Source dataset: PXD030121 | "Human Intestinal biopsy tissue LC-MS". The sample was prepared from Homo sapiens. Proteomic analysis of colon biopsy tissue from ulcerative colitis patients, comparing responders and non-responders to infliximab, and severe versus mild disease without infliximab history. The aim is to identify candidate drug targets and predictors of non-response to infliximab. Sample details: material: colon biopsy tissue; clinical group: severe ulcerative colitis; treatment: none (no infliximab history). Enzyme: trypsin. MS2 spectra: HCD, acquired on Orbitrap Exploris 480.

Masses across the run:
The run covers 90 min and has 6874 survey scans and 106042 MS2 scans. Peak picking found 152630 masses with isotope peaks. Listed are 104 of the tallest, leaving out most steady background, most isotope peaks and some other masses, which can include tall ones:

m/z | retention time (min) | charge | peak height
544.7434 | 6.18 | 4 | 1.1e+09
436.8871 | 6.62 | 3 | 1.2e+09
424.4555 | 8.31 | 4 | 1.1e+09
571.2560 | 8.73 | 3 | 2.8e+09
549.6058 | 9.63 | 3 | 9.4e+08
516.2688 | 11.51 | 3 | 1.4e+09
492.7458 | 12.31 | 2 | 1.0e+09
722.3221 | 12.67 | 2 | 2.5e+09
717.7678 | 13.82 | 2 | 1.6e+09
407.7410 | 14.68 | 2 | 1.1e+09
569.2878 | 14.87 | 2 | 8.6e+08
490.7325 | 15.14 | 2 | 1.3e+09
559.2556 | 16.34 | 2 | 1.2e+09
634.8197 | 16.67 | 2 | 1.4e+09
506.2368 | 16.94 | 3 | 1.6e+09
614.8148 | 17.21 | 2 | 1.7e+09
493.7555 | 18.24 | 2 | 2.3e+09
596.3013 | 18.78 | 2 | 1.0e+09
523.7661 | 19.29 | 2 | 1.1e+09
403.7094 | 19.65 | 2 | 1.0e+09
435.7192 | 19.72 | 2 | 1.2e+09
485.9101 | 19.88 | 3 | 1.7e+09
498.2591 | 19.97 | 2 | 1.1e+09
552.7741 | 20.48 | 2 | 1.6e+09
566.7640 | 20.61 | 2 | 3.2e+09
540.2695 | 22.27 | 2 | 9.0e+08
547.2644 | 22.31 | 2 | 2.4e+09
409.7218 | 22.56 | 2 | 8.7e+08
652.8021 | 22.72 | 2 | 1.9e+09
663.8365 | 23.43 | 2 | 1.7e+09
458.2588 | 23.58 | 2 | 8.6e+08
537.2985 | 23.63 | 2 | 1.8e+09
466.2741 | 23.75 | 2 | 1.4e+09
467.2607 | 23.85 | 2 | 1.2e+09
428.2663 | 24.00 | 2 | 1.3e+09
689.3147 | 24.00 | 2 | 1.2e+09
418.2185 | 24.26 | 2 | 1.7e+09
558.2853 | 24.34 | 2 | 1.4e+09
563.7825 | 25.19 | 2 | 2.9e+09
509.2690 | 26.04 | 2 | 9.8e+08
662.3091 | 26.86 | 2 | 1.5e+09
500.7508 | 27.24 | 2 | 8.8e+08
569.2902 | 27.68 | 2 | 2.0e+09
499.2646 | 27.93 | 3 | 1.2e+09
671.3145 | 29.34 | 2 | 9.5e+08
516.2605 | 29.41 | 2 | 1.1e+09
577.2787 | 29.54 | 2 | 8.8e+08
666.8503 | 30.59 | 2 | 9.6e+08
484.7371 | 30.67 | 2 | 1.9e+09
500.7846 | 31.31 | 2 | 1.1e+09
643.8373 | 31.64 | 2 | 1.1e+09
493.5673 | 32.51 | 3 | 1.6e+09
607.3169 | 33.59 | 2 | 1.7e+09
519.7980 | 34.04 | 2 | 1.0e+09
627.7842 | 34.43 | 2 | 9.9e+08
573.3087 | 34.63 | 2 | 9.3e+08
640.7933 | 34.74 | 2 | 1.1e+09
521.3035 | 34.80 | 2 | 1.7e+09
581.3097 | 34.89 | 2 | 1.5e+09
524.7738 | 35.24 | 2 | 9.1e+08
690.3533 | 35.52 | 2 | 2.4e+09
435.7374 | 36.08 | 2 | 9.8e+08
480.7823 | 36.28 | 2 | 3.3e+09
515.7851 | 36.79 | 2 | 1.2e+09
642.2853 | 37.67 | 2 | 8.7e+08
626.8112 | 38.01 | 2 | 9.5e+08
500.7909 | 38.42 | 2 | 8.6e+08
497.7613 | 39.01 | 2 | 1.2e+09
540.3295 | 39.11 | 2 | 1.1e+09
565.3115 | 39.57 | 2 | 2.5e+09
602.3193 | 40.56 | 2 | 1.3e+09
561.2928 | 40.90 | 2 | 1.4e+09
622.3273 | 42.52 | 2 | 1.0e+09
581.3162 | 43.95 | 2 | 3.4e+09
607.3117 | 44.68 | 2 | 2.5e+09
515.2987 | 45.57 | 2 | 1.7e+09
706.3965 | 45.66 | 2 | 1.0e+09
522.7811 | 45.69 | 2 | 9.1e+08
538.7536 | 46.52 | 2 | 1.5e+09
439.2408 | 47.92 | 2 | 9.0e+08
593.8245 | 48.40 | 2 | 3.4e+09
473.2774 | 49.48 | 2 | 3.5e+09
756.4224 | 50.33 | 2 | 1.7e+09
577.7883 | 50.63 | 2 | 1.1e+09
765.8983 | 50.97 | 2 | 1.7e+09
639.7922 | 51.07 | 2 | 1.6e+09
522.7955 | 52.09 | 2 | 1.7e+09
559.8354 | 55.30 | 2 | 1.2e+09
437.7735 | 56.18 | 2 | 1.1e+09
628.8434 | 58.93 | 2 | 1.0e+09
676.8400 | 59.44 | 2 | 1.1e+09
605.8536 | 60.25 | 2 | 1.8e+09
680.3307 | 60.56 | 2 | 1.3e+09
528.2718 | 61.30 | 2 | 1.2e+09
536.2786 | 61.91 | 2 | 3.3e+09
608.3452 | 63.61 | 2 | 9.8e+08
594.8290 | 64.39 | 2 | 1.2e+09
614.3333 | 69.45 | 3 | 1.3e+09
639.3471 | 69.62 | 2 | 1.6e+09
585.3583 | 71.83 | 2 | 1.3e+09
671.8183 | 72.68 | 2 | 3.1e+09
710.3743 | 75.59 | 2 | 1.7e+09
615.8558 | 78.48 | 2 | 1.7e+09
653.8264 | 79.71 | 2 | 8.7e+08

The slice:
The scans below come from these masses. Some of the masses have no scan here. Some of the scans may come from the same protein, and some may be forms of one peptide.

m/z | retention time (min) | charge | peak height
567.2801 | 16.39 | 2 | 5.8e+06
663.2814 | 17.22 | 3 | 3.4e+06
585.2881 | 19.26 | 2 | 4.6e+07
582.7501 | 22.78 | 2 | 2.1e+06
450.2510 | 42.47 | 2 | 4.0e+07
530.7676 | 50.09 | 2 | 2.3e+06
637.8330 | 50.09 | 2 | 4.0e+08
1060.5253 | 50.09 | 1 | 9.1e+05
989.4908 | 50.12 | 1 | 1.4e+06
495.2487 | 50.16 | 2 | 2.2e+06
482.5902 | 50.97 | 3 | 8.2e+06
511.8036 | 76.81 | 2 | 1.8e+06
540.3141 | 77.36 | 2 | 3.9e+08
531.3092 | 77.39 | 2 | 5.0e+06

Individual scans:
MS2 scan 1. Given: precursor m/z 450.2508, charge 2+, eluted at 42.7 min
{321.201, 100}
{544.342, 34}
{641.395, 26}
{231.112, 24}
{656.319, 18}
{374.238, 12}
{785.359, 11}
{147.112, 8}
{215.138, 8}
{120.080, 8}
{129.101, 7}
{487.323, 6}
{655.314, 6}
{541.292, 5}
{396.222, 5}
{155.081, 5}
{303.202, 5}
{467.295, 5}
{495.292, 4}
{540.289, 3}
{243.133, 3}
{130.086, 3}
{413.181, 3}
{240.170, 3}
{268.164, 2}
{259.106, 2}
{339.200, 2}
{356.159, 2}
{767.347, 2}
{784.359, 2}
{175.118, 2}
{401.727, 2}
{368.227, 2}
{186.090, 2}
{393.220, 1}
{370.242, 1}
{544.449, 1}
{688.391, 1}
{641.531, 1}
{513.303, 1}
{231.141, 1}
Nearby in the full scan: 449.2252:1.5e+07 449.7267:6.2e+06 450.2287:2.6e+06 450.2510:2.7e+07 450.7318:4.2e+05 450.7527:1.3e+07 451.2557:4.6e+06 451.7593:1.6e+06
Peak assignments: 120.080 is imm. F, 129.101 is y1-H2O, 130.086 is y1-NH3, 147.112 is y1, 155.081 is int(PG), 231.112 is a2, 259.106 is b2, 268.164 is int(PGL), 303.202 is y3, 321.201 is y7++, 339.200 is int(PGLA), 356.159 is b3, 374.238 is y4, 396.222 is int(PGLAG), 413.181 is b4, 487.323 is y5, 495.292 is int(PGLAGV), 544.342 is y6, 641.395 is y7
Ranking:
  (pyro)-EFPGLAGVK	moderate, 75%

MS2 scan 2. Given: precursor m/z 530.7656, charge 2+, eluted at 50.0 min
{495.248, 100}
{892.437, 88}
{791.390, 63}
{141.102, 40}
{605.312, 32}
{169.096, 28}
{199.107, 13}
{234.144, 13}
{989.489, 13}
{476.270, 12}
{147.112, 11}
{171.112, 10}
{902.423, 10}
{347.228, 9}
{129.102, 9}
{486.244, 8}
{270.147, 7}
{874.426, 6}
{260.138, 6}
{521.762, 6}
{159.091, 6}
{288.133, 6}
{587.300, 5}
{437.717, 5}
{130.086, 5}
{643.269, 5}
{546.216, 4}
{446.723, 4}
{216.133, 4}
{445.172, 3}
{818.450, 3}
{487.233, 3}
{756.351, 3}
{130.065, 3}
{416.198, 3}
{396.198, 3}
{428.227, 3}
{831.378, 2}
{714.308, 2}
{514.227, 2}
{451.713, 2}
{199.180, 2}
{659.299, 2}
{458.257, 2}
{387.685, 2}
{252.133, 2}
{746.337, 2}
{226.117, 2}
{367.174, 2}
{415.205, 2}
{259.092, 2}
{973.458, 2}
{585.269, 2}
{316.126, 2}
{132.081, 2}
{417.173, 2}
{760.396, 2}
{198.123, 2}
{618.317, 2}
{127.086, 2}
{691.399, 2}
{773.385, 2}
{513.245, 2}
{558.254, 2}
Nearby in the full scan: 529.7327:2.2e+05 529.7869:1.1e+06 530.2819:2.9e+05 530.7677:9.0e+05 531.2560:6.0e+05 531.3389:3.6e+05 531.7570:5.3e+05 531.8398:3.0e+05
Peak assignments: 129.102 is y1-H2O, 130.086 is y1-NH3, 141.102 is a2, 147.112 is y1, 159.091 is imm. W, 169.096 is b2, 171.112 is int(PT-CO), 199.107 is int(PT), 216.133 is y2-H2O, 234.144 is y2, 252.133 is b3-H2O, 259.092 is int(EE), 260.138 is int(TW-CO), 270.147 is b3, 288.133 is int(TW), 316.126 is int(WE), 347.228 is y3, 387.685 is y6-NH3++, 396.198 is y6++, 417.173 is int(TWE), 437.717 is y7-H2O++, 445.172 is int(WEE), 446.723 is y7++, 458.257 is y4-H2O, 476.270 is y4, 486.244 is y8-H2O++, 495.248 is y8++, 514.227 is int(PTWE), 521.762 is precursor-H2O++, 546.216 is int(TWEE), 558.254 is int(WEEL), 585.269 is b5, 587.300 is y5-H2O, 605.312 is y5, 643.269 is int(PTWEE), 714.308 is b6, 756.351 is int(PTWEEL), 773.385 is y6-H2O, 791.390 is y6, 874.426 is y7-H2O, 892.437 is y7, 989.489 is y8
Ranking:
  APTWEELSK	very high, 99%

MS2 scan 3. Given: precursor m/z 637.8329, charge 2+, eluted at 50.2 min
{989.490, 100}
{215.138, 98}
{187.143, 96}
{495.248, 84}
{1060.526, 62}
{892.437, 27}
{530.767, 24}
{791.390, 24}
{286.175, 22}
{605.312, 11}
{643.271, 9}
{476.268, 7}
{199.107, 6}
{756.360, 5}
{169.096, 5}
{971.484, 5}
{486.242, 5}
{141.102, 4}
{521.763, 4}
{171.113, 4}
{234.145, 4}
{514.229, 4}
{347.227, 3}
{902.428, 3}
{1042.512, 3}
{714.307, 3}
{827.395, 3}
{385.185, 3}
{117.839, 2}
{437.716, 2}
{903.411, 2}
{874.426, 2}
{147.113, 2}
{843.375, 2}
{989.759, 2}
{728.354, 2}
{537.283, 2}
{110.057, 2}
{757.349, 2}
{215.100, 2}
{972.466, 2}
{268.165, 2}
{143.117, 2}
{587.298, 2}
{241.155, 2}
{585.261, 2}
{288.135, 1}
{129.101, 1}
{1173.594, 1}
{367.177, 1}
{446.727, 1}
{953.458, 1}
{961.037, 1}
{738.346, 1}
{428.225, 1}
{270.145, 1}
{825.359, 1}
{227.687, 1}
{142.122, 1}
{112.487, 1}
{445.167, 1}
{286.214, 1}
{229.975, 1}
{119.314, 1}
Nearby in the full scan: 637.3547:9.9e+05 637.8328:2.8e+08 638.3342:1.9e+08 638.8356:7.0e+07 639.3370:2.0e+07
Compared with scan 2, the neutral mass is about 214.13 Da heavier. The two peak together, so the shorter may have broken off the longer in the ion source. Recurring here: scan 2's y3, y4, y5, y6, y7, y7++, y8 and y8++.
Peak assignments: 129.101 is y1-H2O, 141.102 is int(AP-CO), 147.113 is y1, 169.096 is int(AP), 171.113 is int(PT-CO), 187.143 is a2, 199.107 is int(PT), 215.138 is b2, 234.145 is y2, 268.165 is b3-H2O, 270.145 is int(APT), 286.175 is b3, 288.135 is int(TW), 347.227 is y3, 367.177 is int(PTW-H2O), 385.185 is int(PTW), 437.716 is y7-H2O++, 445.167 is int(WEE), 446.727 is y7++, 476.268 is y4, 486.242 is y8-H2O++, 495.248 is y8++, 514.229 is int(PTWE), 521.763 is y9-H2O++, 530.767 is y9++, 587.298 is y5-H2O, 605.312 is y5, 643.271 is int(PTWEE), 791.390 is y6, 874.426 is y7-H2O, 892.437 is y7, 971.484 is y8-H2O, 972.466 is y8-NH3, 989.490 is y8, 1042.512 is y9-H2O, 1060.526 is y9
Ranking:
  TLAPTWEELSK	very high, 99%

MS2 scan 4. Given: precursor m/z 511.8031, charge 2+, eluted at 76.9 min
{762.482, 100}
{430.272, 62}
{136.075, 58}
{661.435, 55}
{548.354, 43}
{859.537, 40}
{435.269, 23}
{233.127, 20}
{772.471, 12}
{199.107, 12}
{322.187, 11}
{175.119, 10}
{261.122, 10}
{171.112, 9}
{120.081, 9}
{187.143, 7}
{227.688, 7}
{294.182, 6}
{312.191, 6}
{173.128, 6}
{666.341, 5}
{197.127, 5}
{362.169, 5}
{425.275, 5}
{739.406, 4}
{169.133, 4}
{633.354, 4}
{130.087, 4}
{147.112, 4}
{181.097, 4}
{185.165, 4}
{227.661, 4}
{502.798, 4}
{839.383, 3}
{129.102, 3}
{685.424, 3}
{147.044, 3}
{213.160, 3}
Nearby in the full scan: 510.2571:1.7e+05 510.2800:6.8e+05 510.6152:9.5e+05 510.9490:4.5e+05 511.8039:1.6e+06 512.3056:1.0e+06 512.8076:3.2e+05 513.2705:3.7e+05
Peak assignments: 120.081 is imm. F, 136.075 is imm. Y, 171.112 is int(PT-CO), 175.119 is y1, 181.097 is int(PT-H2O), 199.107 is int(PT), 233.127 is a2, 261.122 is b2, 294.182 is int(PTL-H2O), 312.191 is int(PTL), 322.187 is y2, 362.169 is b3, 425.275 is int(PTLL), 430.272 is y7++, 435.269 is y3, 502.798 is precursor-H2O++, 548.354 is y4, 661.435 is y5, 685.424 is int(PTLLLF), 762.482 is y6, 859.537 is y7
Ranking:
  YPTLLLFR	very high, 99%

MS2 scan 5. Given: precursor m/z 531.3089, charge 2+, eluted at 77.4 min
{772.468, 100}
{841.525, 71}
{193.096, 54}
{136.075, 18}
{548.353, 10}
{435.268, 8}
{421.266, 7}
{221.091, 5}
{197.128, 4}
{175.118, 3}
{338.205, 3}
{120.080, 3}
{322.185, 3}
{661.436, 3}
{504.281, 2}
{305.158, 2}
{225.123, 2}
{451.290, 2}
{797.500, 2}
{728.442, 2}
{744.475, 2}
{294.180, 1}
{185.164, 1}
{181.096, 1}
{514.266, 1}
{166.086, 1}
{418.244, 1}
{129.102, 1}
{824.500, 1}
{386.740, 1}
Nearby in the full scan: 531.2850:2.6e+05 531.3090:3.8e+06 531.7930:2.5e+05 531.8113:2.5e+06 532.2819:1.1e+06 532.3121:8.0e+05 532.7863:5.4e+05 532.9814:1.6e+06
Compared with scan 4, the neutral mass is about 39.01 Da heavier. Recurring here: that scan's y1, y2, y3, y4 and y5.
Peak assignments: 120.080 is imm. F, 136.075 is imm. Y, 175.118 is y1, 181.096 is int(PT(-h2o)), 193.096 is a2, 197.128 is int(T(-h2o)L), 221.091 is b2, 294.180 is int(PT(-h2o)L), 305.158 is y2-NH3, 322.185 is y2, 418.244 is y3-NH3, 421.266 is y7++, 435.268 is y3, 514.266 is b5, 548.353 is y4, 661.436 is y5, 744.475 is y6, 824.500 is y7-NH3, 841.525 is y7
Ranking:
  GYPT(-h2o)LLLFR	high, 90%

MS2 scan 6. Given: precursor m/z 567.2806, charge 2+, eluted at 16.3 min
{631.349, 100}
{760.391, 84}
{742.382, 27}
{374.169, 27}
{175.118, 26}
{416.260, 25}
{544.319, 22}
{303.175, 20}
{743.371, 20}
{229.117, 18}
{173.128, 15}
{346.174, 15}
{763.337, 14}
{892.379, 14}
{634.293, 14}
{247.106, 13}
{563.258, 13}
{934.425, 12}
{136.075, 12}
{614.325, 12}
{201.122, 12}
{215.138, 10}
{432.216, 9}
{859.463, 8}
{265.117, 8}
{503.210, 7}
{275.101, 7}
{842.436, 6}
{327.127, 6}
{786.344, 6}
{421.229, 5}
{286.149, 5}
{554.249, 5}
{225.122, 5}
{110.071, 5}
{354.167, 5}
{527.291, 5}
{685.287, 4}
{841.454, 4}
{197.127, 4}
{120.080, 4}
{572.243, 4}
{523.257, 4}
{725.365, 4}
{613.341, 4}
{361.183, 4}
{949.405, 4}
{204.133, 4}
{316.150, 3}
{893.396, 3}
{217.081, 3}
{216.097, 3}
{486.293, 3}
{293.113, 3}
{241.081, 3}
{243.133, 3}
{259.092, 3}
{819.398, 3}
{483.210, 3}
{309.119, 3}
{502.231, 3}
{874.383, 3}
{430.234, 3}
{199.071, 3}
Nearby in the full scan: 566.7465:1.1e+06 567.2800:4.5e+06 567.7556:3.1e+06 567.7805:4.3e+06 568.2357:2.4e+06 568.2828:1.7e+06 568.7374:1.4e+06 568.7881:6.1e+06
Peak assignments: 136.075 is imm. Y, 175.118 is y1, 199.071 is int(ES-H2O), 201.122 is int(VE-CO), 216.097 is int(SQ), 217.081 is int(ES), 229.117 is int(VE), 247.106 is a2, 275.101 is b2, 286.149 is y2-NH3, 303.175 is y2, 316.150 is int(VES), 346.174 is a3, 374.169 is b3, 416.260 is y3, 421.229 is y7-H2O++, 430.234 is y7++, 503.210 is b4, 527.291 is y4-NH3, 544.319 is y4, 613.341 is y5-H2O, 614.325 is y5-NH3, 631.349 is y5, 742.382 is y6-H2O, 743.371 is y6-NH3, 760.391 is y6, 841.454 is y7-H2O, 842.436 is y7-NH3, 859.463 is y7
Ranking:
  (pyro)-EYVESQLQR	moderate, 75%

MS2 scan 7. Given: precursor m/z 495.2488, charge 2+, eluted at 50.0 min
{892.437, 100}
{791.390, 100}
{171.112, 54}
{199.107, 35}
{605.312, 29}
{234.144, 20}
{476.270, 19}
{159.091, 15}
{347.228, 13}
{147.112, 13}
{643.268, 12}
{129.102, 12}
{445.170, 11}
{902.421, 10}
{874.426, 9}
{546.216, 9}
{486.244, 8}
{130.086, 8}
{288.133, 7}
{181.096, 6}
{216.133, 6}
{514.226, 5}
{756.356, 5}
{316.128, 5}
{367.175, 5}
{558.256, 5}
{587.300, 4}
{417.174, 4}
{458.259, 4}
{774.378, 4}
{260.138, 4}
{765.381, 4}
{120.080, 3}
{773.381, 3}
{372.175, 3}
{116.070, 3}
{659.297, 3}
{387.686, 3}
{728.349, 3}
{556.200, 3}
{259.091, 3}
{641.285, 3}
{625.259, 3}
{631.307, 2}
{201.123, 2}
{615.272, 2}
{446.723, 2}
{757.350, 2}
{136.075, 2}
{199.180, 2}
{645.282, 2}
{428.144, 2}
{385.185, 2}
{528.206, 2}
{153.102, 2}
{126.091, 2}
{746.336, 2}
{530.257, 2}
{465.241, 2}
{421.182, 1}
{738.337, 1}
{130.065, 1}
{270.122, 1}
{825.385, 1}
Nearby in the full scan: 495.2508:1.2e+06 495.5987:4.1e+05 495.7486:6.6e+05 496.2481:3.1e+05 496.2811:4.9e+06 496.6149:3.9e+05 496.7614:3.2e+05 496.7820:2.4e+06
Compared with scan 2, this peptide measures about 71.03 Da lighter. Recurring here: that scan's y1, y2, y3, y4, y5, y6, y7 and y7++. Moved by the same mass: that scan's b3 to 199.107 (b2 here), b5 to 514.226 (b4 here), b6 to 643.268 (b5 here).
Peak assignments: 129.102 is y1-H2O, 130.086 is y1-NH3, 147.112 is y1, 159.091 is imm. W, 171.112 is a2, 181.096 is b2-H2O, 199.107 is b2, 201.123 is int(LS), 216.133 is y2-H2O, 234.144 is y2, 259.091 is int(EE), 260.138 is int(TW-CO), 270.122 is int(TW-H2O), 288.133 is int(TW), 316.128 is int(WE), 347.228 is y3, 367.175 is b3-H2O, 372.175 is int(EEL), 385.185 is b3, 387.686 is y6-NH3++, 417.174 is int(TWE), 445.170 is int(WEE), 446.723 is y7++, 458.259 is y4-H2O, 476.270 is y4, 486.244 is precursor-H2O++, 514.226 is b4, 546.216 is int(TWEE), 558.256 is int(WEEL), 587.300 is y5-H2O, 605.312 is y5, 615.272 is a5, 625.259 is b5-H2O, 643.268 is b5, 738.337 is b6-H2O, 756.356 is b6, 773.381 is y6-H2O, 791.390 is y6, 874.426 is y7-H2O, 892.437 is y7
Ranking:
  PTWEELSK	very high, 99%

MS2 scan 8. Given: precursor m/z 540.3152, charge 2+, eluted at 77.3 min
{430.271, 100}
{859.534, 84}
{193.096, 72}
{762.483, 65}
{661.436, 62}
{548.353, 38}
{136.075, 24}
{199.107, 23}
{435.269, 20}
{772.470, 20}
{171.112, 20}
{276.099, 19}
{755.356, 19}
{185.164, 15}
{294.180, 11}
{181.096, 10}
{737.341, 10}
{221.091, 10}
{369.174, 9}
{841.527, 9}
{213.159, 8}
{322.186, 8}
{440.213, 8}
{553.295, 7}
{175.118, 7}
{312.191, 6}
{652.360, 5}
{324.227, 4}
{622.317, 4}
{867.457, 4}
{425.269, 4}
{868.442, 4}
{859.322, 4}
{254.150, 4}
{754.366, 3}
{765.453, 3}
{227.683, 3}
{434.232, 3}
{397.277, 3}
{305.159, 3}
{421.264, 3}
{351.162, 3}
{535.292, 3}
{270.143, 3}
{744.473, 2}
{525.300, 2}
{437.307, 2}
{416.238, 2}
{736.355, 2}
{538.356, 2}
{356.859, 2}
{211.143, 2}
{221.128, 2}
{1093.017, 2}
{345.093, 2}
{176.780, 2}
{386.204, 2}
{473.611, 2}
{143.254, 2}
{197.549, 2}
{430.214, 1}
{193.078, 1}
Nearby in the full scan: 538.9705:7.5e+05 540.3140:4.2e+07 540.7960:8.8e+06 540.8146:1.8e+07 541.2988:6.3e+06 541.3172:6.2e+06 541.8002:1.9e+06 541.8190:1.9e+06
Compared with scan 5, the neutral mass is about 18.01 Da heavier. The peaks in common include scan 5's b2, y1, y2, y3, y4 and y5. Shifted by that mass, divided by the ion's charge: scan 5's y6 to 762.483, y7 to 859.534, y7++ to 430.271.
Peak assignments: 136.075 is imm. Y, 171.112 is int(PT-CO), 175.118 is y1, 181.096 is int(PT-H2O), 193.096 is a2, 199.107 is int(PT), 221.091 is b2, 294.180 is int(PTL-H2O), 305.159 is y2-NH3, 312.191 is int(PTL), 322.186 is y2, 421.264 is y7-H2O++, 430.271 is y7++, 435.269 is y3, 538.356 is int(PTLLL), 548.353 is y4, 661.436 is y5, 744.473 is y6-H2O, 762.483 is y6, 841.527 is y7-H2O, 859.534 is y7
Ranking:
  GYPTLLLFR	very high, 99%

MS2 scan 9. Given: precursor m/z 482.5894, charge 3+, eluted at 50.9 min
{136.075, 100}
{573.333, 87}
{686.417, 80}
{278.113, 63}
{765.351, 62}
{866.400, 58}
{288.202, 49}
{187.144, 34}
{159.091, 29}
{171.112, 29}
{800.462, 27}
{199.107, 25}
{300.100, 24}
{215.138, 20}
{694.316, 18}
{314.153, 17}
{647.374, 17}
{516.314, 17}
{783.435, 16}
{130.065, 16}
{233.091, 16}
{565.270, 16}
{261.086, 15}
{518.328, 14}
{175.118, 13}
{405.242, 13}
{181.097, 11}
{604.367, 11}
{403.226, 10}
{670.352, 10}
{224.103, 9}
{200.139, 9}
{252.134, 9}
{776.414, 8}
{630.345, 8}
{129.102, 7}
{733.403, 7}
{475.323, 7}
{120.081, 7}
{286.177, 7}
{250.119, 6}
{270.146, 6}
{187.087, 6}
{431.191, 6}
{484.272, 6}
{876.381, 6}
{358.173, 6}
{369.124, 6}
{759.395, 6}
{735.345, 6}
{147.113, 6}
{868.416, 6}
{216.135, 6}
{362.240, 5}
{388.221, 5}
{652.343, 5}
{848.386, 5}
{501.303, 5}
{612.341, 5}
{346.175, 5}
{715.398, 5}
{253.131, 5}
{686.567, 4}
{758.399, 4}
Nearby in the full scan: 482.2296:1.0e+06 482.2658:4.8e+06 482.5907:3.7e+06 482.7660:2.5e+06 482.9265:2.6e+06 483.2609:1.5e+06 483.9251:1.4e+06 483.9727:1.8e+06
Compared with scan 3, this peptide measures about 171.10 Da heavier. Shared peaks include scan 3's b2, b3 and y1. Moved by the same mass: that scan's y2 to 405.242 (y3 here), y3 to 518.328 (y4 here), y4 to 647.374 (y5 here), y5 to 776.414 (y6 here).
Peak assignments: 129.102 is y1-H2O, 147.113 is y1, 159.091 is imm. W, 187.144 is a2, 215.138 is b2, 286.177 is b3, 388.221 is y3-NH3, 405.242 is y3, 484.272 is b5, 501.303 is y4-NH3, 518.328 is y4, 630.345 is y5-NH3, 647.374 is y5, 652.343 is b6-H2O, 670.352 is b6, 758.399 is y6-H2O, 759.395 is y6-NH3, 776.414 is y6
Ranking:
  TLAPTWEELSK(carb)K	moderate, 75%

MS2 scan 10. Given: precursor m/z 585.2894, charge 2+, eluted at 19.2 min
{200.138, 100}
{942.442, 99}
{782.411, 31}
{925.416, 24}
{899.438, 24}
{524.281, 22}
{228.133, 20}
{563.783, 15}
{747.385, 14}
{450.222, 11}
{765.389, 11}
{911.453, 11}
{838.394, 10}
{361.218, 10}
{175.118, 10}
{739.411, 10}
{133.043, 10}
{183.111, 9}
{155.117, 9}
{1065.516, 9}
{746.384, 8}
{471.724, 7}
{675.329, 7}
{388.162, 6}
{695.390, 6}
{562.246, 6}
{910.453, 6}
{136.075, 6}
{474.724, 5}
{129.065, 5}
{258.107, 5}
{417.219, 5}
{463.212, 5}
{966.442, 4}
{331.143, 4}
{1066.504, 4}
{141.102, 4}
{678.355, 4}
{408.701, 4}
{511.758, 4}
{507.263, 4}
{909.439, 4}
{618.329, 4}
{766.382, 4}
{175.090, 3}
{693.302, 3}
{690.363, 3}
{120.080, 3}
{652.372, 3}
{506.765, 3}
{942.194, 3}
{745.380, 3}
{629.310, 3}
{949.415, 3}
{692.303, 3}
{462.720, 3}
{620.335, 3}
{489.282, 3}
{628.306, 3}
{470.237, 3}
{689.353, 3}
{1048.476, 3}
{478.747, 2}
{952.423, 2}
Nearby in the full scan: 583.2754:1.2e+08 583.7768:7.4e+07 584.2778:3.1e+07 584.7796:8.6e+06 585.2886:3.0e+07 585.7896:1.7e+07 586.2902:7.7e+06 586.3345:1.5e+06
Peak assignments: 133.043 is imm. C(cam), 136.075 is imm. Y, 175.118 is y1, 200.138 is a2, 228.133 is b2, 361.218 is y3, 388.162 is b3, 462.720 is y7-H2O++, 463.212 is y7-NH3++, 471.724 is y7++, 524.281 is y4, 678.355 is y5-NH3, 765.389 is y6-NH3, 782.411 is y6, 925.416 is y7-NH3, 942.442 is y7
Ranking:
  NIC(cam)SK(carb)YSVR	high, 90%

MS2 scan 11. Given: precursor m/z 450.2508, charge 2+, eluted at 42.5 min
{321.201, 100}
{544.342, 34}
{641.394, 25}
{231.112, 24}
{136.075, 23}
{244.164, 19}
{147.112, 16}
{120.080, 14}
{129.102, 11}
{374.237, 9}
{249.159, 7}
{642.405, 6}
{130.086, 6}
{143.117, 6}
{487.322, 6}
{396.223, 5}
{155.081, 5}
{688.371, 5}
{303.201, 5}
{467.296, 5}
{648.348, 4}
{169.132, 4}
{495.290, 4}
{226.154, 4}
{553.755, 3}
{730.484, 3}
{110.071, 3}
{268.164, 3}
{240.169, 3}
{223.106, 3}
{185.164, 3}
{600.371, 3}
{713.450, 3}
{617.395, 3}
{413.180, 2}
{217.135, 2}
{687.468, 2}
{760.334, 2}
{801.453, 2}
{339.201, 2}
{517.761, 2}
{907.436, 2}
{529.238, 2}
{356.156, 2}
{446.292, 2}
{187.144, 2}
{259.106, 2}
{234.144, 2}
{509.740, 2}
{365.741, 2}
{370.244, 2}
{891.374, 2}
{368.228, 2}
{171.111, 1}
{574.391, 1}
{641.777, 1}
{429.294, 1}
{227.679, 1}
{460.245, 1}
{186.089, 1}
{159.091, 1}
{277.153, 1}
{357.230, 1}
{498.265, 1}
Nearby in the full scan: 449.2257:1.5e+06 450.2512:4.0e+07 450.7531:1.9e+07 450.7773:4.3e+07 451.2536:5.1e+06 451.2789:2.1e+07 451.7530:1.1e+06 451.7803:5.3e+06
Peak assignments: 120.080 is imm. F, 129.102 is y1-H2O, 130.086 is y1-NH3, 143.117 is int(GL-CO), 147.112 is y1, 155.081 is int(PG), 171.111 is int(GL), 231.112 is a2, 244.164 is y5++, 259.106 is b2, 268.164 is int(PGL), 303.201 is y3, 321.201 is y7++, 339.201 is int(PGLA), 356.156 is b3, 374.237 is y4, 396.223 is int(PGLAG), 413.180 is b4, 487.322 is y5, 495.290 is int(PGLAGV), 544.342 is y6, 641.394 is y7
Ranking:
  (pyro)-EFPGLAGVK	moderate, 75%

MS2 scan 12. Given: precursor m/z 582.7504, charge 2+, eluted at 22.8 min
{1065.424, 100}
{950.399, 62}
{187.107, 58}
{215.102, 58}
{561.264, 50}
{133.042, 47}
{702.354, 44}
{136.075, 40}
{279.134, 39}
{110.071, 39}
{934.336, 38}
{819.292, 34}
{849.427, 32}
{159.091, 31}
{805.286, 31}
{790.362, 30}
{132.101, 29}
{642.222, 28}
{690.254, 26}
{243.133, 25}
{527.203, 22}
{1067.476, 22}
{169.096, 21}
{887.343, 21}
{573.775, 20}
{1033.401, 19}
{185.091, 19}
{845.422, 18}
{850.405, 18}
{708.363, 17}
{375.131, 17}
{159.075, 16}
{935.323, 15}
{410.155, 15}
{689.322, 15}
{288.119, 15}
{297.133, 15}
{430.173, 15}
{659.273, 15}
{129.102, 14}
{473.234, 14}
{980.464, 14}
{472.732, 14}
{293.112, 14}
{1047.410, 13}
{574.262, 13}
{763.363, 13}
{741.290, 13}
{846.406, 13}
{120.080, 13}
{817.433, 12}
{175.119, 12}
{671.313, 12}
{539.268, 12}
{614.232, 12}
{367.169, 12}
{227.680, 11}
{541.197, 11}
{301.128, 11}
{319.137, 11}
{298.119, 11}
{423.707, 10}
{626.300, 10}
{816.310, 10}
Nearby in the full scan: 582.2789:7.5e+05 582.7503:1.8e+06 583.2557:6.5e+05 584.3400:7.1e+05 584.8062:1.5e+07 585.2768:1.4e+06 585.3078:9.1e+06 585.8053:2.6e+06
Peak assignments: 110.071 is imm. H, 132.101 is y1, 133.042 is imm. C(cam), 136.075 is imm. Y, 187.107 is a2, 215.102 is b2, 243.133 is y2-H2O, 293.112 is int(YE), 301.128 is int(HY), 367.169 is int(TQH), 375.131 is b3, 430.173 is int(HYE), 527.203 is int(C(cam)TQH), 561.264 is y4, 671.313 is y5-H2O, 689.322 is y5, 741.290 is b6, 790.362 is y6, 950.399 is y7, 1033.401 is b8, 1047.410 is y8-H2O, 1065.424 is y8
Ranking:
  VDC(cam)TQHYEL	very high, 99%

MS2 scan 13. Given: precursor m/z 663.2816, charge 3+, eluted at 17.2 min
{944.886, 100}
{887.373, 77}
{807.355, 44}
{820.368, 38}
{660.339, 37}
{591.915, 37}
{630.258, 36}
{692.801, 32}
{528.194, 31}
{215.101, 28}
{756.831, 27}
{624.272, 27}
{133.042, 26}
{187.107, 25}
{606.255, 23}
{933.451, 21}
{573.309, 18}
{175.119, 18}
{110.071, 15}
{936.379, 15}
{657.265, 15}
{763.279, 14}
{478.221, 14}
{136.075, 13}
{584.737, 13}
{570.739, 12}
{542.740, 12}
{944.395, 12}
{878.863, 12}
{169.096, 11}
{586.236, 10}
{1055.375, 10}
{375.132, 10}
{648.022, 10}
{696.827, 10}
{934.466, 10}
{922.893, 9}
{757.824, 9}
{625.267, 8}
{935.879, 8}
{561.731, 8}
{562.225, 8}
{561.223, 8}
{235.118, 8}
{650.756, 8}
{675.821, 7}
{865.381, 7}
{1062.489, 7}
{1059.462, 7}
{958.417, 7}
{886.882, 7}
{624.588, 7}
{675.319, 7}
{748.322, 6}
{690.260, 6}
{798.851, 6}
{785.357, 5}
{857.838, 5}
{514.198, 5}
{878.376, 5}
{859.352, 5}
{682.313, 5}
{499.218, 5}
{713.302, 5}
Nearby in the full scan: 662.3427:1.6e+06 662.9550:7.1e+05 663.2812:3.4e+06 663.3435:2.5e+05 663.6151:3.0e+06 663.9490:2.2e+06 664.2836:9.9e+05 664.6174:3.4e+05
Peak assignments: 110.071 is imm. H, 133.042 is imm. C(cam), 136.075 is imm. Y, 175.119 is y1, 187.107 is a2, 215.101 is b2, 375.132 is b3, 528.194 is b8++, 542.740 is y9++, 573.309 is y5, 584.737 is b9++, 591.915 is y14+++, 624.272 is y10++, 630.258 is y15+++, 660.339 is y6, 692.801 is y11++, 748.322 is y12-NH3++, 756.831 is y12++, 807.355 is y13++, 820.368 is y7, 878.863 is y14-NH3++, 887.373 is y14++, 933.451 is y8, 935.879 is y15-H2O++, 936.379 is y15-NH3++, 944.886 is y15++, 1055.375 is b8
Ranking:
  VDC(cam)TQHYELC(cam)SGNQVR with a sodium ion in place of a proton (+21.982 Da); the site is not settled	high, 90%

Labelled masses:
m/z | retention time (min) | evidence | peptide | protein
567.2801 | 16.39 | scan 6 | (pyro)-EYVESQLQR (uncertain) | TXNDC5, if the peptide is right
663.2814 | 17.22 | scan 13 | VDC(cam)TQHYELC(cam)SGNQVR, carrying a sodium ion in place of a proton (+21.982 Da) at an undetermined site | TXNDC5
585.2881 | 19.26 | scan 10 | NIC(cam)SK(carb)YSVR | TXNDC5
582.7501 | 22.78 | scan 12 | VDC(cam)TQHYEL | TXNDC5
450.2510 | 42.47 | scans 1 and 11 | (pyro)-EFPGLAGVK (uncertain) | TXNDC5, if the peptide is right
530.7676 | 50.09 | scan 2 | APTWEELSK | TXNDC5
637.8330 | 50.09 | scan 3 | TLAPTWEELSK | TXNDC5
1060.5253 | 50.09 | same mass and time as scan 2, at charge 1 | APTWEELSK | TXNDC5
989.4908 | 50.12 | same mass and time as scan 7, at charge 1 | PTWEELSK | TXNDC5
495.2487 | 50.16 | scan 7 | PTWEELSK | TXNDC5
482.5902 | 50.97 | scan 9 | TLAPTWEELSK(carb)K (uncertain) | TXNDC5, if the peptide is right
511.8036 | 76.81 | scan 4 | YPTLLLFR | TXNDC5
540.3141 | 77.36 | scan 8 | GYPTLLLFR | TXNDC5
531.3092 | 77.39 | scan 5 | GYPT(-h2o)LLLFR | TXNDC5

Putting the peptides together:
- Scans 2, 3, 4, 5, 7, 8, 10, 12 and 13: 8 peptides of Thioredoxin domain-containing protein 5 (TXNDC5, Q8NBS9). These scans cover residues 245-260, 355-365 and 386-403 of its 432 residues. Scans 1, 6, 9 and 11 may belong here too.